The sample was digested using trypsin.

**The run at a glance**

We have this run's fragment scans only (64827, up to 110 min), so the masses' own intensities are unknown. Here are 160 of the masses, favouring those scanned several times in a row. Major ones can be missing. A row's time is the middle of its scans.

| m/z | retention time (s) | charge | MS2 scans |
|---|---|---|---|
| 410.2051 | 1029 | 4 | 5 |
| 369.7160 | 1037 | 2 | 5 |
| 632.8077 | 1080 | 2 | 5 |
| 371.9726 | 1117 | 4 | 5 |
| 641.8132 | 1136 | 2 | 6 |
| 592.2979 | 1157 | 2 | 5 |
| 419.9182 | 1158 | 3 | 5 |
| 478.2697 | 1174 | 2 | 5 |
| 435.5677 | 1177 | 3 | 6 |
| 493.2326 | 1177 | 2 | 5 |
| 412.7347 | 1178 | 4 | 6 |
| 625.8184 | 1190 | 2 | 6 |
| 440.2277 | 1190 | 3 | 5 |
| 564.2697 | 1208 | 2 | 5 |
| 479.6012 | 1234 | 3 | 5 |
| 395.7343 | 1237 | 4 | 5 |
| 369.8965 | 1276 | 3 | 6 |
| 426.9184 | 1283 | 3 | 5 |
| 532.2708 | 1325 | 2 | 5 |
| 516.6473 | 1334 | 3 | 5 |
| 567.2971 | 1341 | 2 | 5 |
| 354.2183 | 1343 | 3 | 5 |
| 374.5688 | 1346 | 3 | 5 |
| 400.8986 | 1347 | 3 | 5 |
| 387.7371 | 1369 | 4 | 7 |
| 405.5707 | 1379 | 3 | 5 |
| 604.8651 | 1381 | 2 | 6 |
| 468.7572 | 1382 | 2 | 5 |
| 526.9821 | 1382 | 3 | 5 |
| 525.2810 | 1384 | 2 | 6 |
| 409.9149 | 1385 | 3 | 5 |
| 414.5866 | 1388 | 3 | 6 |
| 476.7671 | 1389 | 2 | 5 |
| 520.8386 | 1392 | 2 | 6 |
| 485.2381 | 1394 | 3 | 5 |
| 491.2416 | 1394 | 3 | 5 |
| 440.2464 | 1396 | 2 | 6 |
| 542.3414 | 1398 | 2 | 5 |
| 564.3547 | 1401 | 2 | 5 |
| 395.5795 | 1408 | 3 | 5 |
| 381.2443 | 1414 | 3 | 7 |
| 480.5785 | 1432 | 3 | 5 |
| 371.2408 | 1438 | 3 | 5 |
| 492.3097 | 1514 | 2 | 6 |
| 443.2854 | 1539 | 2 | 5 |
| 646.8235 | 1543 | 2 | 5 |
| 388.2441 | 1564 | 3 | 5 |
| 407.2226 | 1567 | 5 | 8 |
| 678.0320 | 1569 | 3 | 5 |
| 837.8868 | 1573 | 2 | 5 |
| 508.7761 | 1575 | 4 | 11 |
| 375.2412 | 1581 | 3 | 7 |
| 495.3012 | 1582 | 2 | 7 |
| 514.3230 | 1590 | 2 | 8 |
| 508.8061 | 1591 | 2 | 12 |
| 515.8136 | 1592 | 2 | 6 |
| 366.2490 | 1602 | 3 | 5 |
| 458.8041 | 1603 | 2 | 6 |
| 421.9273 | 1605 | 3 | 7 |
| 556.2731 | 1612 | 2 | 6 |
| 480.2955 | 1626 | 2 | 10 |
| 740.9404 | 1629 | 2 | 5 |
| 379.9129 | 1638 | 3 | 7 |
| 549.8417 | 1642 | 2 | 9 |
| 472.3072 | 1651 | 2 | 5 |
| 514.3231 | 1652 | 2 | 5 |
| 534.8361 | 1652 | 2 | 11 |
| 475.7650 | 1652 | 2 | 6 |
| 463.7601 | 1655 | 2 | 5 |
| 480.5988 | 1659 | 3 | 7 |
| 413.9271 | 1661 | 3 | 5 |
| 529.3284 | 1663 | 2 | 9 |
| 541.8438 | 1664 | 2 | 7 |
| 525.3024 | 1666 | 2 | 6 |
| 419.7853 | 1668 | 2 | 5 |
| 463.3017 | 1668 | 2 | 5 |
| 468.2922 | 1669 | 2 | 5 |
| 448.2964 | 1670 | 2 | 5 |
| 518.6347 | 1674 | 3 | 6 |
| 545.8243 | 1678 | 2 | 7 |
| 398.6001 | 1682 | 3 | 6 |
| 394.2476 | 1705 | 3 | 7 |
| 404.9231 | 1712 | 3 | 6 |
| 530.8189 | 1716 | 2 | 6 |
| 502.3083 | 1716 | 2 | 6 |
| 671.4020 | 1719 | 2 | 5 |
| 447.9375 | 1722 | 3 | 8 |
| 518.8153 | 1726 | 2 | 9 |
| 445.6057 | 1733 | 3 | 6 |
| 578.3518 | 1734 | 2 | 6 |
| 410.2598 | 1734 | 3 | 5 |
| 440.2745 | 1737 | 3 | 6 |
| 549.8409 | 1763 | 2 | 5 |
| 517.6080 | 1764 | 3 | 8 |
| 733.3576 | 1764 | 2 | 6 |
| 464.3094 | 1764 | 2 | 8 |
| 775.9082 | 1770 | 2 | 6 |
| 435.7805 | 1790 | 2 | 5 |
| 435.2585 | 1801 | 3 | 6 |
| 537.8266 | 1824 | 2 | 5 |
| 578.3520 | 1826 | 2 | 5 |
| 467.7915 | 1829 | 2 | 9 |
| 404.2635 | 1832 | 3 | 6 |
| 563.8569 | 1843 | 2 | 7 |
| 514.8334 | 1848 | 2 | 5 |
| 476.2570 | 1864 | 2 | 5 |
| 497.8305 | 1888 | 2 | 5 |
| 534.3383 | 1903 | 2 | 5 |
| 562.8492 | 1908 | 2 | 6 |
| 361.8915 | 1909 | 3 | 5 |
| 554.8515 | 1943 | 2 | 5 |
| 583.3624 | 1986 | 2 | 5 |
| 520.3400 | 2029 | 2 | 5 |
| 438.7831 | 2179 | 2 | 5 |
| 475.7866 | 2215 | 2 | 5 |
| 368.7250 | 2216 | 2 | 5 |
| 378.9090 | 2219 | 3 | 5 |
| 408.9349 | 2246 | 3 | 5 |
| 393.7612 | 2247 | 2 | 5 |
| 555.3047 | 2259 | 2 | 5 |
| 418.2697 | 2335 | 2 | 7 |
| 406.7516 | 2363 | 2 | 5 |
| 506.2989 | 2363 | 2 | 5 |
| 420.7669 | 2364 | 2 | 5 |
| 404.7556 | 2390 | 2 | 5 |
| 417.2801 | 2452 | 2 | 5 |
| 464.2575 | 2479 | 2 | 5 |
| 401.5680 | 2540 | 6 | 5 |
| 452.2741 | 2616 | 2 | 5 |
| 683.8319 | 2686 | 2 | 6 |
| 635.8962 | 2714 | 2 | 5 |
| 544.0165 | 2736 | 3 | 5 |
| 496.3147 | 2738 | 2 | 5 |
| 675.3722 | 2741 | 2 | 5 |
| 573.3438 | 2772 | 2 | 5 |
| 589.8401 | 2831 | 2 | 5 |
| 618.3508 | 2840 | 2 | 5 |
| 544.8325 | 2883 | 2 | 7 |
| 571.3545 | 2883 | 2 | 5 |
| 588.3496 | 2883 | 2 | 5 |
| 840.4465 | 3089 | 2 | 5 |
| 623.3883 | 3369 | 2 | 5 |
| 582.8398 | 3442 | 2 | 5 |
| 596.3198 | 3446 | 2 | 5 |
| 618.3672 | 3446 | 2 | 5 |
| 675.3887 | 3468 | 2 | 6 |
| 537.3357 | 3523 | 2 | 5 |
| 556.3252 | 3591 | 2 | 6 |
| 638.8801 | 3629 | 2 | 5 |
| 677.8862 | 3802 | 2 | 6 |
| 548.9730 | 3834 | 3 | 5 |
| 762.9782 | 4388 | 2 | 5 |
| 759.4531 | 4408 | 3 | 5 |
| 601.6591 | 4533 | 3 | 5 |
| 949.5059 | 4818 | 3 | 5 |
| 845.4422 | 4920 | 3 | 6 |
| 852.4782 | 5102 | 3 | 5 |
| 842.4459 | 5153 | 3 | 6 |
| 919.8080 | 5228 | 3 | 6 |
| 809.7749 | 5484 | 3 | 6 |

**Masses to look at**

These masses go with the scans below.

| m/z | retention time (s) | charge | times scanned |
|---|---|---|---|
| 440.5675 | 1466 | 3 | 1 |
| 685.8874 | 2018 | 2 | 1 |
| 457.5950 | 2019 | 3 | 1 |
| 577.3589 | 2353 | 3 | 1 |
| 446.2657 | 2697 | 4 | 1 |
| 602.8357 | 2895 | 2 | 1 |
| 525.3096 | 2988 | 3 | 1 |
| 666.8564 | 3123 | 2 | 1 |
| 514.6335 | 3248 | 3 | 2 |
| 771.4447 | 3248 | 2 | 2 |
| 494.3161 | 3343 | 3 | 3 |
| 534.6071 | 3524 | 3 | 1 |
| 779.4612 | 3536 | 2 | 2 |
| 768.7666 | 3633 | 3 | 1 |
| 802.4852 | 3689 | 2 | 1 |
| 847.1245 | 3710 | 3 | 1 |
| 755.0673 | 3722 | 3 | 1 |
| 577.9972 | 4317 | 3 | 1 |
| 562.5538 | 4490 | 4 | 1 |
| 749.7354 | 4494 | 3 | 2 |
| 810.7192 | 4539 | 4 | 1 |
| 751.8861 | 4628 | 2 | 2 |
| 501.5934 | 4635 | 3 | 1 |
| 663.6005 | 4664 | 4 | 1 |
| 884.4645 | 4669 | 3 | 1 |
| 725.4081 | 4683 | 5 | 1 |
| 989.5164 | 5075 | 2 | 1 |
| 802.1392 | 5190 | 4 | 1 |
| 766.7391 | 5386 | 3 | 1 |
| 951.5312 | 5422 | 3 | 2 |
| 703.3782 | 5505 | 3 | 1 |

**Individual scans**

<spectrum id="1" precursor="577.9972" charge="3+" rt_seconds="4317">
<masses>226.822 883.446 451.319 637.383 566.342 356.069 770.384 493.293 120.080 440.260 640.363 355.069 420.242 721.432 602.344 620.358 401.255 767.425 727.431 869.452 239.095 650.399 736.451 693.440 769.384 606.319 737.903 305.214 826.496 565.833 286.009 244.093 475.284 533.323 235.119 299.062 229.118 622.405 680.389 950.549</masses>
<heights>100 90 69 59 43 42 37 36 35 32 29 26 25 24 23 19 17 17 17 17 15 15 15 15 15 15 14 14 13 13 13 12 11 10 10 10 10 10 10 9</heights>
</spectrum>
Matched peaks: 451.32 (y1); 566.34 (y2); 637.38 (y3); 736.45 (y4); 493.29 (b2); 640.36 (b3); 883.45 (b5); 475.28 (b2-H2O); 229.12 (int DL); 244.09 (int QD); 120.08 (Imm-F); 305.21 (cleaved tag)
Candidates, best first:
- (tmtpro)-TSFQDLVADK(tmtpro) (confidence 0.99)

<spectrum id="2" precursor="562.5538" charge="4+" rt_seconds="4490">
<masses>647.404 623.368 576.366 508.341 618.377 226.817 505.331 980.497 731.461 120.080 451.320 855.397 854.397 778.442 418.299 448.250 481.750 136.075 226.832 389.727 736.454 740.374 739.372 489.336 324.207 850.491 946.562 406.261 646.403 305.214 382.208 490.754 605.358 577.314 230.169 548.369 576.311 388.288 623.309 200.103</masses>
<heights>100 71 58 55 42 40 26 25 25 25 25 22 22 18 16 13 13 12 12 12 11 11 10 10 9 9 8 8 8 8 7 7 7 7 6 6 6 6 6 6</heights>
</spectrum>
Matched peaks: 451.32 (y1); 508.34 (y2); 623.37 (y3); 736.45 (y4); 850.49 (y5); 406.26 (b1); 505.33 (b2); 576.37 (b3); 647.40 (b4); 778.44 (b5); 980.50 (b7); 605.36 (y3-H2O); 548.37 (a3); 200.10 (int AAG); 120.08 (Imm-F); 305.21 (cleaved tag)
Candidates, best first:
- (tmtpro)-TVAAMSDFAAGANIDGK(tmtpro) (confidence 0.99)
Looks chimeric with: (tmtpro)-LAELVDYQSVSR [z=3] - 448.25 (y4); 489.34 (b2); 576.31 (y5); 618.38 (b3); 731.46 (b4); 739.37 (y6); 854.40 (y7)

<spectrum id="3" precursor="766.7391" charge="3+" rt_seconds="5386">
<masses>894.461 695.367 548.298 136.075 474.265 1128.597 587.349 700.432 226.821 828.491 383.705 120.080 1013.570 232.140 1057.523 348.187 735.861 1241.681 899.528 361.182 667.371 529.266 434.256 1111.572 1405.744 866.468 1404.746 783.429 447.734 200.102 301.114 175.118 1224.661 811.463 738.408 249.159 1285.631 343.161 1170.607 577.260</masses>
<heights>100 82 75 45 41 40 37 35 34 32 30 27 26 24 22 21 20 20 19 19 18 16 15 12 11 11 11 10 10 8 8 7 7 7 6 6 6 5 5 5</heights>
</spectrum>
Matched peaks: 175.12 (y1); 232.14 (y2); 361.18 (y3); 474.27 (y4); 587.35 (y5); 700.43 (y6); 828.49 (y7); 899.53 (y8); 1013.57 (y9); 1128.60 (y10); 1241.68 (y11); 1404.75 (y12); 434.26 (b1); 548.30 (b2); 695.37 (b3); 894.46 (b5); 1057.52 (b6); 1170.61 (b7); 1285.63 (b8); 811.46 (y7-NH3); 1111.57 (y10-NH3); 1224.66 (y11-NH3); 667.37 (a3); 866.47 (a5); 200.10 (int AQ); 301.11 (int DNA); 343.16 (int LDN); 120.08 (Imm-F); 136.08 (Imm-Y); 1405.74 (y12 isotope)
Candidates, best first:
- (tmtpro)-ENFAQYLDNAQLIIEGR (confidence 0.99)

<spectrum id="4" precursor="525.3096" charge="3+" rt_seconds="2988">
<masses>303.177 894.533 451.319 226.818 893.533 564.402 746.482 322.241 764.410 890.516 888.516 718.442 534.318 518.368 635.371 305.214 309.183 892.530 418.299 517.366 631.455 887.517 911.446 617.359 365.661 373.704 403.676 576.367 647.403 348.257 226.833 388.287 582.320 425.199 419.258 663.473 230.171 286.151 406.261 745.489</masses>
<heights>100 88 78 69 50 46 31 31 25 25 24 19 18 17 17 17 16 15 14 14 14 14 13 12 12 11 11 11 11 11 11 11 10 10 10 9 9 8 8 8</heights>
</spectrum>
Matched peaks: 451.32 (y1); 564.40 (y2); 663.47 (y3); 406.26 (b1); 534.32 (b2); 635.37 (b3); 764.41 (b4); 911.45 (b5); 617.36 (b3-H2O); 305.21 (cleaved tag)
Candidates, best first:
- (tmtpro)-TQTEM(ox)VLK(tmtpro) (confidence 0.99)

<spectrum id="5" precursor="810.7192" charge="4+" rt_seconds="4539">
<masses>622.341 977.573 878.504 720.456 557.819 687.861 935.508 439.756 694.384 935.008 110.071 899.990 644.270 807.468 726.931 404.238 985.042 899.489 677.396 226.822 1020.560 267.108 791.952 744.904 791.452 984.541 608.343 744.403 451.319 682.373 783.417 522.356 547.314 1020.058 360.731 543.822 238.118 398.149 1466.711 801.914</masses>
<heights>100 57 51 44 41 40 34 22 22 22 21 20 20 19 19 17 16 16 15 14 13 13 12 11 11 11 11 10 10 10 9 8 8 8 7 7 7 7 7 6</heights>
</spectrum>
Matched peaks: 451.32 (y1); 522.36 (y2); 720.46 (y4); 360.73 (y4^2+); 677.40 (b7^2+); 726.93 (b8^2+); 791.45 (b9^2+); 899.49 (b11^2+); 935.01 (b12^2+); 984.54 (b13^2+); 1020.06 (b14^2+); 791.95 (b9^2+ isotope); 899.99 (b11^2+ isotope); 935.51 (b12^2+ isotope); 985.04 (b13^2+ isotope); 1020.56 (b14^2+ isotope)
Candidates, best first:
- (tmtpro)-K(tmtpro)TSGEELVETDAVAPSAILPTAK(tmtpro) (confidence 0.90)

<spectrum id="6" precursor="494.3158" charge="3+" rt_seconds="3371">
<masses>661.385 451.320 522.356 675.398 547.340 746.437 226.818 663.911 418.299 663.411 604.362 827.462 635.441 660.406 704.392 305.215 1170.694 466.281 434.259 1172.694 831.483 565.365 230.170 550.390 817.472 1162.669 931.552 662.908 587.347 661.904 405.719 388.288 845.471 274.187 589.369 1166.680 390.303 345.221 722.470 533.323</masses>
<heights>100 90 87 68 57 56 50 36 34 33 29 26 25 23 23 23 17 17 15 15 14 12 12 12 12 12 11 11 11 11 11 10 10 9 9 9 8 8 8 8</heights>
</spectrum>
Matched peaks: none
Candidates, best first: no peptide assigned

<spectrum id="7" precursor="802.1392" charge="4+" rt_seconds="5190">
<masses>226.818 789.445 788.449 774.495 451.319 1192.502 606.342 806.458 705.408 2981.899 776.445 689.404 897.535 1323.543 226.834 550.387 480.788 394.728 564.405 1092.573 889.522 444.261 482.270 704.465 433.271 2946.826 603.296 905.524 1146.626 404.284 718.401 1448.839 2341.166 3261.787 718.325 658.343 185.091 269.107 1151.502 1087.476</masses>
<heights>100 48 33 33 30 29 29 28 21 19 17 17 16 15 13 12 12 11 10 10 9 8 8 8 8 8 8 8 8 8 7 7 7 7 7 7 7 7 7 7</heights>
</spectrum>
Matched peaks: 603.30 (y4); 718.33 (y5); 1192.50 (y9); 1323.54 (y10); 404.28 (b1); 606.34 (b3); 705.41 (b4); 806.46 (b5); 905.52 (b6); 788.45 (b5-H2O)
Candidates, best first:
- (tmtpro)-VSDVTVQEAAAIAWHMPFDDDQYHR (confidence 0.90)

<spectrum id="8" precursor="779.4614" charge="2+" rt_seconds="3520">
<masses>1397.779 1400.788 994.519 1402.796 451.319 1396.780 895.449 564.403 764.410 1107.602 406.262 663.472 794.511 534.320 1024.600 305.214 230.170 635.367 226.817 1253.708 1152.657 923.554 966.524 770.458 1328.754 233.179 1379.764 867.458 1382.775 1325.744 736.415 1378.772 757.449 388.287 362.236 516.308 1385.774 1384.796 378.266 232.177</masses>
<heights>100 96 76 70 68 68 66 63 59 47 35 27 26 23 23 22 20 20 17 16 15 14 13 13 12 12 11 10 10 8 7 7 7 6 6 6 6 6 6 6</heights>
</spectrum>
Against scan 4, this peptide measures about 16.00 Da lighter. Shared peaks include that scan's b1, b2, b3, b4, y1, y2 and y3. Shifted by that mass: that scan's b5 to 895.45.
Matched peaks: 451.32 (y1); 564.40 (y2); 663.47 (y3); 794.51 (y4); 923.55 (y5); 1024.60 (y6); 1152.66 (y7); 406.26 (b1); 534.32 (b2); 635.37 (b3); 764.41 (b4); 895.45 (b5); 994.52 (b6); 1107.60 (b7); 516.31 (b2-H2O); 378.27 (a1); 736.42 (a4); 867.46 (a5); 966.52 (a6); 770.46 (precursor-H2O^2+); 305.21 (cleaved tag)
Candidates, best first:
- (tmtpro)-TQTEMVLK(tmtpro) (confidence 0.99)

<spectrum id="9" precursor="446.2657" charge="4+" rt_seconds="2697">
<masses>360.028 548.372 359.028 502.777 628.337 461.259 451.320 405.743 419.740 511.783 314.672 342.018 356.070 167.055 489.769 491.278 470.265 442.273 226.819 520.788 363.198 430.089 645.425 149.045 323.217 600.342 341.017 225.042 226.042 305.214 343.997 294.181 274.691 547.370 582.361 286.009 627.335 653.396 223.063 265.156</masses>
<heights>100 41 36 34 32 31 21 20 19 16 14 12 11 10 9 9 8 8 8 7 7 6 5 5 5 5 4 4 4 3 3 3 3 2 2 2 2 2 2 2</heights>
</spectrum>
Matched peaks: 451.32 (y1); 548.37 (y2); 274.69 (y2^2+); 645.43 (y3); 323.22 (y3^2+); 491.28 (b2); 628.34 (b3); 314.67 (b3^2+); 363.20 (b4^2+); 419.74 (b5^2+); 470.27 (b6^2+); 520.79 (b7^2+); 461.26 (b6-H2O^2+); 511.78 (b7-H2O^2+); 600.34 (a3); 305.21 (cleaved tag)
Candidates, best first:
- (tmtpro)-ADHPLTTPPPK(tmtpro) (confidence 0.99)

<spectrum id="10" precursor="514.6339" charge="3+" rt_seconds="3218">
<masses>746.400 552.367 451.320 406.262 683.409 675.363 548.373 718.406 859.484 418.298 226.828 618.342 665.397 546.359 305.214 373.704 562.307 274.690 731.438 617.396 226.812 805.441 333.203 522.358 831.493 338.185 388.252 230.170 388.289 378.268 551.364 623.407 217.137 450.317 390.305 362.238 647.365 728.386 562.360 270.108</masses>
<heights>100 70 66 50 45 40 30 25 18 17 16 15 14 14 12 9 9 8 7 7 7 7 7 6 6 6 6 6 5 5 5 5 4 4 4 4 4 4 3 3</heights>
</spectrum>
Matched peaks: 451.32 (y1); 552.37 (y2); 683.41 (y3); 406.26 (b1); 618.34 (b3); 675.36 (b4); 746.40 (b5); 859.48 (b6); 665.40 (y3-H2O); 333.20 (y3-H2O^2+); 728.39 (b5-H2O); 378.27 (a1); 647.37 (a4); 718.41 (a5); 831.49 (a6); 270.11 (int PN(deam)G); 305.21 (cleaved tag)
Candidates, best first:
- (tmtpro)-TPN(deam)GAIMTK(tmtpro) (confidence 0.95)

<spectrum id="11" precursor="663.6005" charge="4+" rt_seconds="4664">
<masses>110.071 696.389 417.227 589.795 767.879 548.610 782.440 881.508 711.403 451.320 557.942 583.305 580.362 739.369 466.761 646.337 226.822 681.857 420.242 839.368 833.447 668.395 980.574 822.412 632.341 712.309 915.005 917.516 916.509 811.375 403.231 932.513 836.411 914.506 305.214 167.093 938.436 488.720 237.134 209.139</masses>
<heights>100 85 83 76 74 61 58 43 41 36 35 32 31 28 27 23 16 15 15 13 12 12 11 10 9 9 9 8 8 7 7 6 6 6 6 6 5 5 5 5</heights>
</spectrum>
Matched peaks: 451.32 (y1); 580.36 (y2); 711.40 (y3); 782.44 (y4); 881.51 (y5); 980.57 (y6); 420.24 (b1); 583.31 (b2); 696.39 (b3); 833.45 (b4); 417.23 (b4^2+); 932.51 (b5); 466.76 (b5^2+); 589.80 (b7^2+); 646.34 (b8^2+); 681.86 (b9^2+); 739.37 (b10^2+); 767.88 (b11^2+); 836.41 (b12^2+); 557.94 (b12^3+); 914.51 (b5-H2O); 668.40 (a3); 209.14 (int HV-CO); 237.13 (int HV); 110.07 (Imm-H); 305.21 (cleaved tag)
Candidates, best first:
- (tmtpro)-DYIHVMDLADGHVVAMEK(tmtpro) (confidence 0.99)

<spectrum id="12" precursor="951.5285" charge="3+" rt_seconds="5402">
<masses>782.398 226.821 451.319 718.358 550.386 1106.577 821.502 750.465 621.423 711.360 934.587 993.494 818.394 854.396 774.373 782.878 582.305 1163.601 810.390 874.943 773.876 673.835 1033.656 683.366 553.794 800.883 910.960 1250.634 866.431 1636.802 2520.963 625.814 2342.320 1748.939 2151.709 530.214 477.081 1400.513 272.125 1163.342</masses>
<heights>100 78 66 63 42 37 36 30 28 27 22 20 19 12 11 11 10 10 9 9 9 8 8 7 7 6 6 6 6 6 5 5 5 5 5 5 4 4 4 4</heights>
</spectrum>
Matched peaks: 451.32 (y1); 550.39 (y2); 621.42 (y3); 750.47 (y4); 821.50 (y5); 934.59 (y6); 1033.66 (y7); 711.36 (b4); 782.40 (b5); 993.49 (b7); 1106.58 (b8); 1163.60 (b9); 1250.63 (b10); 683.37 (a4); 272.13 (int AEA)
Candidates, best first:
- (tmtpro)-EGGYAPNLGSNAEALAVIAEAVK(tmtpro) (confidence 0.99)

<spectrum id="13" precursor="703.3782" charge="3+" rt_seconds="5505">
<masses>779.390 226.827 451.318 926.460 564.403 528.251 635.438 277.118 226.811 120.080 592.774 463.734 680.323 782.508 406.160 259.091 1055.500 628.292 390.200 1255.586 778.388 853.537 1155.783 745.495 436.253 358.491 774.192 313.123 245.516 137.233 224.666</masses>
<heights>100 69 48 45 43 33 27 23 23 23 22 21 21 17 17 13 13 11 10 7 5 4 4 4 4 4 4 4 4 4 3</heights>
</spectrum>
Matched peaks: 451.32 (y1); 564.40 (y2); 635.44 (y3); 782.51 (y4); 853.54 (y5); 436.25 (b1); 680.32 (b3); 779.39 (b4); 926.46 (b5); 1055.50 (b6); 1255.59 (b8); 259.09 (int EE); 277.12 (int FE); 406.16 (int FEE); 120.08 (Imm-F)
Candidates, best first:
- (tmtpro)-MDEVFEEAAFALK(tmtpro) (confidence 0.99)

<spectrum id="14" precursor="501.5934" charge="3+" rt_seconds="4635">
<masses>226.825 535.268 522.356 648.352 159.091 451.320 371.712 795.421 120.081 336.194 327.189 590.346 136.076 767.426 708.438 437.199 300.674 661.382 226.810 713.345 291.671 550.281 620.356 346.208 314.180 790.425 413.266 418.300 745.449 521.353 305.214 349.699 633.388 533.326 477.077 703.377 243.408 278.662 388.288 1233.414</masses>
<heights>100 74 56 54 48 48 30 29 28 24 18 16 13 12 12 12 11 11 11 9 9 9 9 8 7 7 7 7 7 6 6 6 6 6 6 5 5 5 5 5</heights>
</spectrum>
Matched peaks: 437.20 (y3); 550.28 (y4); 713.35 (y5); 418.30 (b1); 533.33 (b2); 590.35 (b3); 661.38 (b4); 790.43 (b5); 633.39 (a4); 136.08 (Imm-Y); 305.21 (cleaved tag)
Candidates, best first:
- (tmtpro)-LDGAEYLMMR (confidence 0.90)

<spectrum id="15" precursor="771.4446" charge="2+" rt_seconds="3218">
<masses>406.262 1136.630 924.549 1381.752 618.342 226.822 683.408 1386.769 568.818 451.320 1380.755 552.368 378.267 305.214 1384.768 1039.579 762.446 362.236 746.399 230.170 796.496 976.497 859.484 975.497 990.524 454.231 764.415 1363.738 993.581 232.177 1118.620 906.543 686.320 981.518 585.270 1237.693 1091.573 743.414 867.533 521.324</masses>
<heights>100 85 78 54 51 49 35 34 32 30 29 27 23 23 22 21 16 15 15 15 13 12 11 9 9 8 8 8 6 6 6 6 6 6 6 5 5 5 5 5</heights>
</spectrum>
The same neutral mass as scan 10, at another charge and at about the same time. The peaks in common include that scan's b1, b3, b5, b6, y1, y2 and y3.
Matched peaks: 451.32 (y1); 552.37 (y2); 683.41 (y3); 796.50 (y4); 867.53 (y5); 924.55 (y6); 1039.58 (y7); 1136.63 (y8); 568.82 (y8^2+); 406.26 (b1); 618.34 (b3); 746.40 (b5); 859.48 (b6); 990.52 (b7); 1091.57 (b8); 906.54 (y6-H2O); 1118.62 (y8-H2O); 378.27 (a1); 762.45 (precursor-H2O^2+); 454.23 (int PN(deam)GAI); 585.27 (int PN(deam)GAIM); 305.21 (cleaved tag)
Candidates, best first:
- (tmtpro)-TPN(deam)GAIMTK(tmtpro) (confidence 0.99)

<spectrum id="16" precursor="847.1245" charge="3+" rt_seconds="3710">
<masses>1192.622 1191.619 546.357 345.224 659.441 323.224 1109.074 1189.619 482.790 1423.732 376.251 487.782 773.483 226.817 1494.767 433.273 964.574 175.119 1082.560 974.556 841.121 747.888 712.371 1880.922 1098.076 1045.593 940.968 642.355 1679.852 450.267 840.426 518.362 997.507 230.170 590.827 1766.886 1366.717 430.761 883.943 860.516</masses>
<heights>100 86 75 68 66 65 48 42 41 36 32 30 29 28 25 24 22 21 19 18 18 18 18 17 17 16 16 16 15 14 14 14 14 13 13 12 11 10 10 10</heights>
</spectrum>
Matched peaks: none
Candidates, best first: no confident match

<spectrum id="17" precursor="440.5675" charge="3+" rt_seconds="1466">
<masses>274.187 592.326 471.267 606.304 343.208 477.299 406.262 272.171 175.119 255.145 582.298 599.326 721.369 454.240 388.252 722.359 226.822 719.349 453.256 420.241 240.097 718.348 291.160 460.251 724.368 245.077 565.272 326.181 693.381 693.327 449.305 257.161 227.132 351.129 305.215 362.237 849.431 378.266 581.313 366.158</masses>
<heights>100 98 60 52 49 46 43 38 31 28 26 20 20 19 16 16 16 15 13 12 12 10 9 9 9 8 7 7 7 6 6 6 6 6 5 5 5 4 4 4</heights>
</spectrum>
Matched peaks: 175.12 (y1); 272.17 (y2); 343.21 (y3); 471.27 (y4); 599.33 (y5); 406.26 (b1); 477.30 (b2); 592.33 (b3); 721.37 (b4); 849.43 (b5); 255.15 (y2-NH3); 326.18 (y3-NH3); 453.26 (y4-H2O); 454.24 (y4-NH3); 582.30 (y5-NH3); 378.27 (a1); 449.31 (a2); 245.08 (int DE); 305.22 (cleaved tag)
Candidates, best first:
- (tmtpro)-TADEQQAPR (confidence 0.99)

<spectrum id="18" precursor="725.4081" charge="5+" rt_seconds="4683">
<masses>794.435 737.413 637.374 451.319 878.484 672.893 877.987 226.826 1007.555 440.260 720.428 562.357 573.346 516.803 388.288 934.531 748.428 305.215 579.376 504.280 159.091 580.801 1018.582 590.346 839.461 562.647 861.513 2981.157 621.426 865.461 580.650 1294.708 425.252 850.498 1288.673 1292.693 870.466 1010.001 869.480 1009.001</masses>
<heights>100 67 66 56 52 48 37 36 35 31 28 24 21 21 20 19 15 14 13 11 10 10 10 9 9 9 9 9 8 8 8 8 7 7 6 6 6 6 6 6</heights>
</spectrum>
Matched peaks: 451.32 (y1); 579.38 (y2); 839.46 (y4); 1007.56 (y6); 504.28 (y6^2+); 720.43 (y7^2+); 877.99 (y9^2+); 934.53 (y10^2+); 1018.58 (y12^2+); 516.80 (b6^2+); 573.35 (b7^2+); 637.37 (b8^2+); 672.89 (b9^2+); 737.41 (b10^2+); 794.44 (b11^2+); 878.48 (b13^2+); 562.36 (y2-NH3); 869.48 (b13-H2O^2+); 748.43 (int WEK(tmtpro)); 861.51 (int IWEK(tmtpro)); 159.09 (Imm-W); 305.22 (cleaved tag)
Candidates, best first:
- (tmtpro)-RLEEISIQAENPAIWEK(tmtpro)PAEMQK(tmtpro) (confidence 0.99)

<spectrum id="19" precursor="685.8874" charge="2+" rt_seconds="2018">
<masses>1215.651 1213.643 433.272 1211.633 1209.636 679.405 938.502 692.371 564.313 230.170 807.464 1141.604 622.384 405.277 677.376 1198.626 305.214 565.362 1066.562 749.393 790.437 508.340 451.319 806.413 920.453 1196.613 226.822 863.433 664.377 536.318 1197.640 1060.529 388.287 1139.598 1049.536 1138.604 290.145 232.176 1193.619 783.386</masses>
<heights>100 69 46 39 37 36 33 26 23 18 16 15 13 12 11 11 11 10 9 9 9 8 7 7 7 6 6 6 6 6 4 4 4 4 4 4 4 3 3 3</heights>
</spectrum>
Matched peaks: 451.32 (y1); 508.34 (y2); 565.36 (y3); 622.38 (y4); 679.41 (y5); 807.46 (y6); 938.50 (y7); 433.27 (b1); 564.31 (b2); 692.37 (b3); 749.39 (b4); 806.41 (b5); 863.43 (b6); 920.45 (b7); 790.44 (y6-NH3); 405.28 (a1); 536.32 (a2); 664.38 (a3); 677.38 (precursor-NH3^2+); 305.21 (cleaved tag)
Candidates, best first:
- (tmtpro)-QMQGGGGK(tmtpro) (confidence 0.99)

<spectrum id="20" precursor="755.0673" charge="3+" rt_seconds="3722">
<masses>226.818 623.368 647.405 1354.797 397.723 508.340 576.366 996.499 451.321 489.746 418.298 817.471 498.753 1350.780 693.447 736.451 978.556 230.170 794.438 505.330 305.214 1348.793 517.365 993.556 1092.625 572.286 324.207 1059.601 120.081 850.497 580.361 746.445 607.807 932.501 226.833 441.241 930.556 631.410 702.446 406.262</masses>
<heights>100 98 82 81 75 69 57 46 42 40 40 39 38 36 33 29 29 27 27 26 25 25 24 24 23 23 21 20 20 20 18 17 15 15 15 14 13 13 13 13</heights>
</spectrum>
Against scan 2, this peptide measures about 15.99 Da heavier. Shared peaks include scan 2's b2, b3, b4, y1, y2, y3, y4 and y5. Moved by the same mass: scan 2's b5 to 794.44, b7 to 996.50.
Matched peaks: 451.32 (y1); 508.34 (y2); 623.37 (y3); 736.45 (y4); 850.50 (y5); 978.56 (y7); 406.26 (b1); 505.33 (b2); 576.37 (b3); 647.41 (b4); 794.44 (b5); 996.50 (b7); 932.50 (b7-CH4SO); 120.08 (Imm-F); 305.21 (cleaved tag)
Candidates, best first:
- (tmtpro)-TVAAM(ox)SDFAAGANIDGK(tmtpro) (confidence 0.99)
Looks chimeric with: (tmtpro)-LVNADIEK(tmtpro) [z=2] - 517.37 (b2); 580.36 (y2); 631.41 (b3); 693.45 (y3); 702.45 (b4); 817.47 (b5); 930.56 (b6); 993.56 (y6); 1059.60 (b7); 1092.63 (y7)

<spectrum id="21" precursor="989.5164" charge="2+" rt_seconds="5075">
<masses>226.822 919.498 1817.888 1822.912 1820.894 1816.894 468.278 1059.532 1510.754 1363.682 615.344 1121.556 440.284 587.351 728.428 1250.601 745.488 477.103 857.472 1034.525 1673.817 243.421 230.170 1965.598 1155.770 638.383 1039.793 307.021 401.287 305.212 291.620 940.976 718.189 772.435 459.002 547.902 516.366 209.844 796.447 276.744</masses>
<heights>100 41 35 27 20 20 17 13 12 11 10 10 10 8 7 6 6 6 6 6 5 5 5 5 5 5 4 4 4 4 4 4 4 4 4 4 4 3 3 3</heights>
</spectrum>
Matched peaks: 401.29 (y3); 587.35 (y5); 772.44 (y7); 919.50 (y8); 1034.53 (y9); 1121.56 (y10); 1250.60 (y11); 1363.68 (y12); 1510.75 (y13); 468.28 (b1); 615.34 (b2); 728.43 (b3); 857.47 (b4); 1059.53 (b6); 440.28 (a1); 305.21 (cleaved tag)
Candidates, best first:
- (tmtpro)-YFLESDFGQGEILR (confidence 0.99)

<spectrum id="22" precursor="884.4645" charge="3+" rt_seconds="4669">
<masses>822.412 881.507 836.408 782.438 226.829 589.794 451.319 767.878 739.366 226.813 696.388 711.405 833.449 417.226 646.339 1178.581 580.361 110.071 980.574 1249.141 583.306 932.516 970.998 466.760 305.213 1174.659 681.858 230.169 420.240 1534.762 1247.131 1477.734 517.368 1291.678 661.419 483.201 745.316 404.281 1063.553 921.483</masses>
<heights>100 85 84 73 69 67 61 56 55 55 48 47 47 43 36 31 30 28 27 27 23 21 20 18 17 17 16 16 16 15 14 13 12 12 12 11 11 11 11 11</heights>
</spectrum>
Same neutral mass as scan 11, in a different charge state and at about the same time. The peaks in common include that scan's b11^2+, b12^2+, y1, y2, y3, y4, y5 and y6.
Matched peaks: 451.32 (y1); 580.36 (y2); 711.41 (y3); 782.44 (y4); 881.51 (y5); 980.57 (y6); 1174.66 (y8); 420.24 (b1); 583.31 (b2); 696.39 (b3); 833.45 (b4); 417.23 (b4^2+); 932.52 (b5); 466.76 (b5^2+); 1063.55 (b6); 1178.58 (b7); 589.79 (b7^2+); 1291.68 (b8); 646.34 (b8^2+); 681.86 (b9^2+); 1477.73 (b10); 739.37 (b10^2+); 1534.76 (b11); 767.88 (b11^2+); 836.41 (b12^2+); 971.00 (b15^2+); 483.20 (int HVMD); 110.07 (Imm-H); 305.21 (cleaved tag)
Candidates, best first:
- (tmtpro)-DYIHVMDLADGHVVAMEK(tmtpro) (confidence 0.99)

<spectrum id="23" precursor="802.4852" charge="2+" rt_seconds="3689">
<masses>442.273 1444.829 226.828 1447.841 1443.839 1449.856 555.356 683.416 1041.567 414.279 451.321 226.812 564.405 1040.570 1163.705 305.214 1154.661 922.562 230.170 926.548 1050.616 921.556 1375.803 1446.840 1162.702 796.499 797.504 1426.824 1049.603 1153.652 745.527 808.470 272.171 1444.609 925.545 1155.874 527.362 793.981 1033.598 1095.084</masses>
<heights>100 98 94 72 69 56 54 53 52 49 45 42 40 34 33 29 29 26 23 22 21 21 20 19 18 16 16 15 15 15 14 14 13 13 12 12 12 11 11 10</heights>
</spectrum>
Matched peaks: 451.32 (y1); 564.41 (y2); 808.47 (y4); 921.56 (y5); 1162.70 (y7); 442.27 (b1); 555.36 (b2); 683.42 (b3); 796.50 (b4); 925.55 (b5); 1040.57 (b6); 1153.65 (b7); 414.28 (a1); 527.36 (a2); 793.98 (precursor-NH3^2+); 305.21 (cleaved tag); 797.50 (b4 isotope)
Candidates, best first:
- (tmtpro)-HIQLEDLK(tmtpro) (confidence 0.99)

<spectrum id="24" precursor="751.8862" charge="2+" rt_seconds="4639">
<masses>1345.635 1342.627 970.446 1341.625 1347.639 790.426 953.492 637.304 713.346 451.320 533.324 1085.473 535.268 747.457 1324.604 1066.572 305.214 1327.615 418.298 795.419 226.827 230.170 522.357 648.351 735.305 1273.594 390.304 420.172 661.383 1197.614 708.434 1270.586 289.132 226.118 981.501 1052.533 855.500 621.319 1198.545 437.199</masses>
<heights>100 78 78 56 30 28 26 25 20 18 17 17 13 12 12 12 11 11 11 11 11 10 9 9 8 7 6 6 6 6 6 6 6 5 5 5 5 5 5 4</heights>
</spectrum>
The same neutral mass as scan 14, at another charge and at about the same time. Shared peaks include scan 14's b1, b2, b4, b5, y3 and y5.
Matched peaks: 437.20 (y3); 713.35 (y5); 970.45 (y8); 1085.47 (y9); 418.30 (b1); 533.32 (b2); 661.38 (b4); 790.43 (b5); 953.49 (b6); 1066.57 (b7); 1197.61 (b8); 289.13 (y2-NH3); 420.17 (y3-NH3); 390.30 (a1); 305.21 (cleaved tag)
Candidates, best first:
- (tmtpro)-LDGAEYLMMR (confidence 0.99)
Looks chimeric with: (tmtpro)-DDIFWAK(tmtpro) [z=2] - 451.32 (y1); 522.36 (y2); 535.27 (b2); 648.35 (b3); 708.43 (y3); 795.42 (b4); 855.50 (y4); 981.50 (b5); 1052.53 (b6)

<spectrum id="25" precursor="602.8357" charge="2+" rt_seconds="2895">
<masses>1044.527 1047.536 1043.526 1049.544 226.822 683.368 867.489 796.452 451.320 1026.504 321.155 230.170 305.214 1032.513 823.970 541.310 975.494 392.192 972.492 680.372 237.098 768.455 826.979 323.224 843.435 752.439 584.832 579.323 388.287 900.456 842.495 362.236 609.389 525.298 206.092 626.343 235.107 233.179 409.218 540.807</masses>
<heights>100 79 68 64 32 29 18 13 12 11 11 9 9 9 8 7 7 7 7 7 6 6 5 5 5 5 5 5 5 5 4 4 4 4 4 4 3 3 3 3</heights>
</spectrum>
Matched peaks: 409.22 (y3); 579.32 (y5); 680.37 (y6); 843.44 (y7); 362.24 (b1); 525.30 (b2); 626.34 (b3); 683.37 (b4); 796.45 (b5); 867.49 (b6); 321.16 (y2-NH3); 392.19 (y3-NH3); 768.46 (a5); 305.21 (cleaved tag)
Candidates, best first:
- (tmtpro)-GYTGIAYR (confidence 0.99)

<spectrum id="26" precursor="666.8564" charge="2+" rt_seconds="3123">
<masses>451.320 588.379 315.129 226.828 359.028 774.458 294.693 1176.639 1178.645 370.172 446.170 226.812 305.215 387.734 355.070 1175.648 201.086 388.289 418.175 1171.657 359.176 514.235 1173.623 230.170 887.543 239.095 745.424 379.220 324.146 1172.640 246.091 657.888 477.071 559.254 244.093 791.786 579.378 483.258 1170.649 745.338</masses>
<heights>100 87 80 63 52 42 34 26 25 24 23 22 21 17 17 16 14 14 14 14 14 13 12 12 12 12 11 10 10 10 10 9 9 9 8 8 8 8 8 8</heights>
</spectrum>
Matched peaks: 451.32 (y1); 588.38 (y2); 774.46 (y3); 887.54 (y4); 201.09 (b2); 315.13 (b3); 446.17 (b4); 559.25 (b5); 745.34 (b6); 418.18 (a4); 244.09 (int EN); 246.09 (int NM); 324.15 (int WH); 359.18 (int NML); 305.22 (cleaved tag)
Candidates, best first:
- AENMLWHK(tmtpro) (confidence 0.99)

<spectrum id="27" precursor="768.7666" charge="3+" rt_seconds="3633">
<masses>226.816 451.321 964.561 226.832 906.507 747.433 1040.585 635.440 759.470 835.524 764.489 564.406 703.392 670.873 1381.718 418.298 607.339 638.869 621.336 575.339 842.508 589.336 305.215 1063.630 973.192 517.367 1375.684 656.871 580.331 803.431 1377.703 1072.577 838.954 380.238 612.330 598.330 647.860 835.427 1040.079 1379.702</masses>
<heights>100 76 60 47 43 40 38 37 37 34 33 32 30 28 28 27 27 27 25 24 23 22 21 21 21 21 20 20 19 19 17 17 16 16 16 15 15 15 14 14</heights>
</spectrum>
Matched peaks: 451.32 (y1); 564.41 (y2); 635.44 (y3); 764.49 (y4); 835.52 (y5); 964.56 (y6); 1063.63 (y7); 418.30 (b1); 517.37 (b2); 759.47 (b5); 906.51 (b6); 621.34 (b9^2+); 670.87 (b10^2+); 835.43 (b13^2+); 842.51 (b6-CH4SO); 612.33 (b9-H2O^2+); 747.43 (precursor-CH4SO^3+); 305.22 (cleaved tag)
Candidates, best first:
- (tmtpro)-LVNAGM(ox)PTHVEAEALK(tmtpro) (confidence 0.99)

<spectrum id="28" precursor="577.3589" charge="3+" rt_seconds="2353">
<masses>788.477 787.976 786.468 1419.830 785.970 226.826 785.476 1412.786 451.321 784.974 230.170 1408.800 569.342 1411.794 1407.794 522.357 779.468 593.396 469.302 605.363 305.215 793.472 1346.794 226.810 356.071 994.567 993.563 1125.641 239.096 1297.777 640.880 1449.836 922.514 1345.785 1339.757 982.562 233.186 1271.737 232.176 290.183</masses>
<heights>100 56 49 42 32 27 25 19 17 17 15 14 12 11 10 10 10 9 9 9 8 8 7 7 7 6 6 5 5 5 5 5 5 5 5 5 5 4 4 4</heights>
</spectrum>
Matched peaks: 451.32 (y1); 522.36 (y2); 593.40 (y3); 793.47 (y5); 922.51 (y6); 993.56 (y7); 469.30 (b3^2+); 569.34 (b5^2+); 305.22 (cleaved tag); 994.57 (y7 isotope)
Candidates, best first:
- (tmtpro)-K(tmtpro)AEAEAAK(tmtpro) (confidence 0.90)

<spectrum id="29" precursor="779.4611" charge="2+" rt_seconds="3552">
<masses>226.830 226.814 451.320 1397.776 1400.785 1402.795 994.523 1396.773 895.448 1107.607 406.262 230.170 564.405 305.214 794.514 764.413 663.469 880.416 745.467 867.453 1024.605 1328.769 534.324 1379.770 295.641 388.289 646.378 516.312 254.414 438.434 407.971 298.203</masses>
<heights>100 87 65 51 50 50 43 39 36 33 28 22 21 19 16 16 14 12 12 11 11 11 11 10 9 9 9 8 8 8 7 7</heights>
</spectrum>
The same precursor as scan 8. Shared peaks include that scan's b5, b6, b7, y1, y2, y3, y4 and y6.
Matched peaks: 451.32 (y1); 564.41 (y2); 663.47 (y3); 794.51 (y4); 1024.61 (y6); 406.26 (b1); 534.32 (b2); 764.41 (b4); 895.45 (b5); 994.52 (b6); 1107.61 (b7); 516.31 (b2-H2O); 867.45 (a5); 305.21 (cleaved tag)
Candidates, best first:
- (tmtpro)-TQTEMVLK(tmtpro) (confidence 0.99)

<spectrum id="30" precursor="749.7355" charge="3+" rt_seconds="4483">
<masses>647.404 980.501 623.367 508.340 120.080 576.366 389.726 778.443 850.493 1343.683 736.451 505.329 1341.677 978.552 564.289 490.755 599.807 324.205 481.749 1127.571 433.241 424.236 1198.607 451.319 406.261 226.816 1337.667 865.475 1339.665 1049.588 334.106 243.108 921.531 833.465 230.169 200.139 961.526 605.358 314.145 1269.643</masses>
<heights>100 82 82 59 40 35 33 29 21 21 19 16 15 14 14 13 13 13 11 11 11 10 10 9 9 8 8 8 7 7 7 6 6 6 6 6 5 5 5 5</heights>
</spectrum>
The same neutral mass as scan 2, in a different charge state and at about the same time. Shared peaks include scan 2's b4, b5, b7, y1, y2, y3, y4 and y5.
Matched peaks: 451.32 (y1); 508.34 (y2); 623.37 (y3); 736.45 (y4); 850.49 (y5); 921.53 (y6); 978.55 (y7); 1049.59 (y8); 406.26 (b1); 505.33 (b2); 576.37 (b3); 647.40 (b4); 778.44 (b5); 865.48 (b6); 980.50 (b7); 1127.57 (b8); 1198.61 (b9); 1269.64 (b10); 605.36 (y3-H2O); 833.47 (y5-NH3); 961.53 (y7-NH3); 243.11 (int GAN); 314.15 (int AGAN); 334.11 (int MSD); 120.08 (Imm-F)
Candidates, best first:
- (tmtpro)-TVAAMSDFAAGANIDGK(tmtpro) (confidence 0.99)

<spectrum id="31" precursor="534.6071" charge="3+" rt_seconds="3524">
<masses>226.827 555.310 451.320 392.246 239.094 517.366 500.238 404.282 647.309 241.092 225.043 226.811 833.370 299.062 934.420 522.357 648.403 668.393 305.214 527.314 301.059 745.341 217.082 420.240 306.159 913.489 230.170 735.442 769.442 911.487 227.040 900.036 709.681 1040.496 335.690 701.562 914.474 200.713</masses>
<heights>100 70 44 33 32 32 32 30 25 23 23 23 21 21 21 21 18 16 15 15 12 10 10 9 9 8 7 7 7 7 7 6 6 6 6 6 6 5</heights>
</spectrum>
Matched peaks: 306.16 (y2); 500.24 (y4); 647.31 (y5); 833.37 (y7); 934.42 (y8); 392.25 (b1); 555.31 (b2); 668.39 (b3); 769.44 (b4); 527.31 (a2); 305.21 (cleaved tag)
Candidates, best first:
- (tmtpro)-SYITGEFGHMR (confidence 0.99)

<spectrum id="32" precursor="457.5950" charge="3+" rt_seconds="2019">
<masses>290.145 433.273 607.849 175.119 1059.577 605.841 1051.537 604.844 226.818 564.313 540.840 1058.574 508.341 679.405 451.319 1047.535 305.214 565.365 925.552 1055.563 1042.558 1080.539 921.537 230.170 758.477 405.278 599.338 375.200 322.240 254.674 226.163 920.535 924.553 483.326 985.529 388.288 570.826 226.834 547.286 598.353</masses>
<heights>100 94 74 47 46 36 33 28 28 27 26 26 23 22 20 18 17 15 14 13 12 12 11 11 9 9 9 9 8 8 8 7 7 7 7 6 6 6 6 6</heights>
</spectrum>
Same neutral mass as scan 19, at another charge and at about the same time. Shared peaks include scan 19's b1, b2, y1, y2, y3 and y5.
Matched peaks: 451.32 (y1); 226.16 (y1^2+); 508.34 (y2); 254.67 (y2^2+); 565.37 (y3); 679.41 (y5); 433.27 (b1); 564.31 (b2); 547.29 (b2-NH3); 405.28 (a1); 305.21 (cleaved tag)
Candidates, best first:
- (tmtpro)-QMQGGGGK(tmtpro) (confidence 0.99)

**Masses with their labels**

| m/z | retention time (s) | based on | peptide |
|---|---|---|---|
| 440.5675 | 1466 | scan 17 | (tmtpro)-TADEQQAPR |
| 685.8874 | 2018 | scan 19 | (tmtpro)-QMQGGGGK(tmtpro) |
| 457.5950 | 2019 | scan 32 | (tmtpro)-QMQGGGGK(tmtpro) |
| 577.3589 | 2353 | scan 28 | (tmtpro)-K(tmtpro)AEAEAAK(tmtpro) |
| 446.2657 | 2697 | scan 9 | (tmtpro)-ADHPLTTPPPK(tmtpro) |
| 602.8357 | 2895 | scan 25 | (tmtpro)-GYTGIAYR |
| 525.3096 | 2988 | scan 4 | (tmtpro)-TQTEM(ox)VLK(tmtpro) |
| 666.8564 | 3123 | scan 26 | AENMLWHK(tmtpro) |
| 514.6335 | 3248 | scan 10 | (tmtpro)-TPN(deam)GAIMTK(tmtpro) |
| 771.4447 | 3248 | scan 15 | (tmtpro)-TPN(deam)GAIMTK(tmtpro) |
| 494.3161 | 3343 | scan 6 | unlabelled |
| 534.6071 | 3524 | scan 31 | (tmtpro)-SYITGEFGHMR |
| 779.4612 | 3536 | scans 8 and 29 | (tmtpro)-TQTEMVLK(tmtpro) |
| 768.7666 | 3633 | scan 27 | (tmtpro)-LVNAGM(ox)PTHVEAEALK(tmtpro) |
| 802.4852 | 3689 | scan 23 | (tmtpro)-HIQLEDLK(tmtpro) |
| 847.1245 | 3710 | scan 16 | unlabelled |
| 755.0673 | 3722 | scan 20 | (tmtpro)-TVAAM(ox)SDFAAGANIDGK(tmtpro) |
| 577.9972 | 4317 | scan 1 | (tmtpro)-TSFQDLVADK(tmtpro) |
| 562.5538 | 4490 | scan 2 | (tmtpro)-TVAAMSDFAAGANIDGK(tmtpro) |
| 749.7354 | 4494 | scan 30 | (tmtpro)-TVAAMSDFAAGANIDGK(tmtpro) |
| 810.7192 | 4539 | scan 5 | (tmtpro)-K(tmtpro)TSGEELVETDAVAPSAILPTAK(tmtpro) |
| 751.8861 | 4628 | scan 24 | (tmtpro)-LDGAEYLMMR |
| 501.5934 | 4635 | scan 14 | (tmtpro)-LDGAEYLMMR |
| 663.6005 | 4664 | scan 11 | (tmtpro)-DYIHVMDLADGHVVAMEK(tmtpro) |
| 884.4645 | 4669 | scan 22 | (tmtpro)-DYIHVMDLADGHVVAMEK(tmtpro) |
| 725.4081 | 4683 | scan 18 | (tmtpro)-RLEEISIQAENPAIWEK(tmtpro)PAEMQK(tmtpro) |
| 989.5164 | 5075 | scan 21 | (tmtpro)-YFLESDFGQGEILR |
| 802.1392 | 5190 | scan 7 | (tmtpro)-VSDVTVQEAAAIAWHMPFDDDQYHR |
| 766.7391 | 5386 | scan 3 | (tmtpro)-ENFAQYLDNAQLIIEGR |
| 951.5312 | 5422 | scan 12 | (tmtpro)-EGGYAPNLGSNAEALAVIAEAVK(tmtpro) |
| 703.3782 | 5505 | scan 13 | (tmtpro)-MDEVFEEAAFALK(tmtpro) |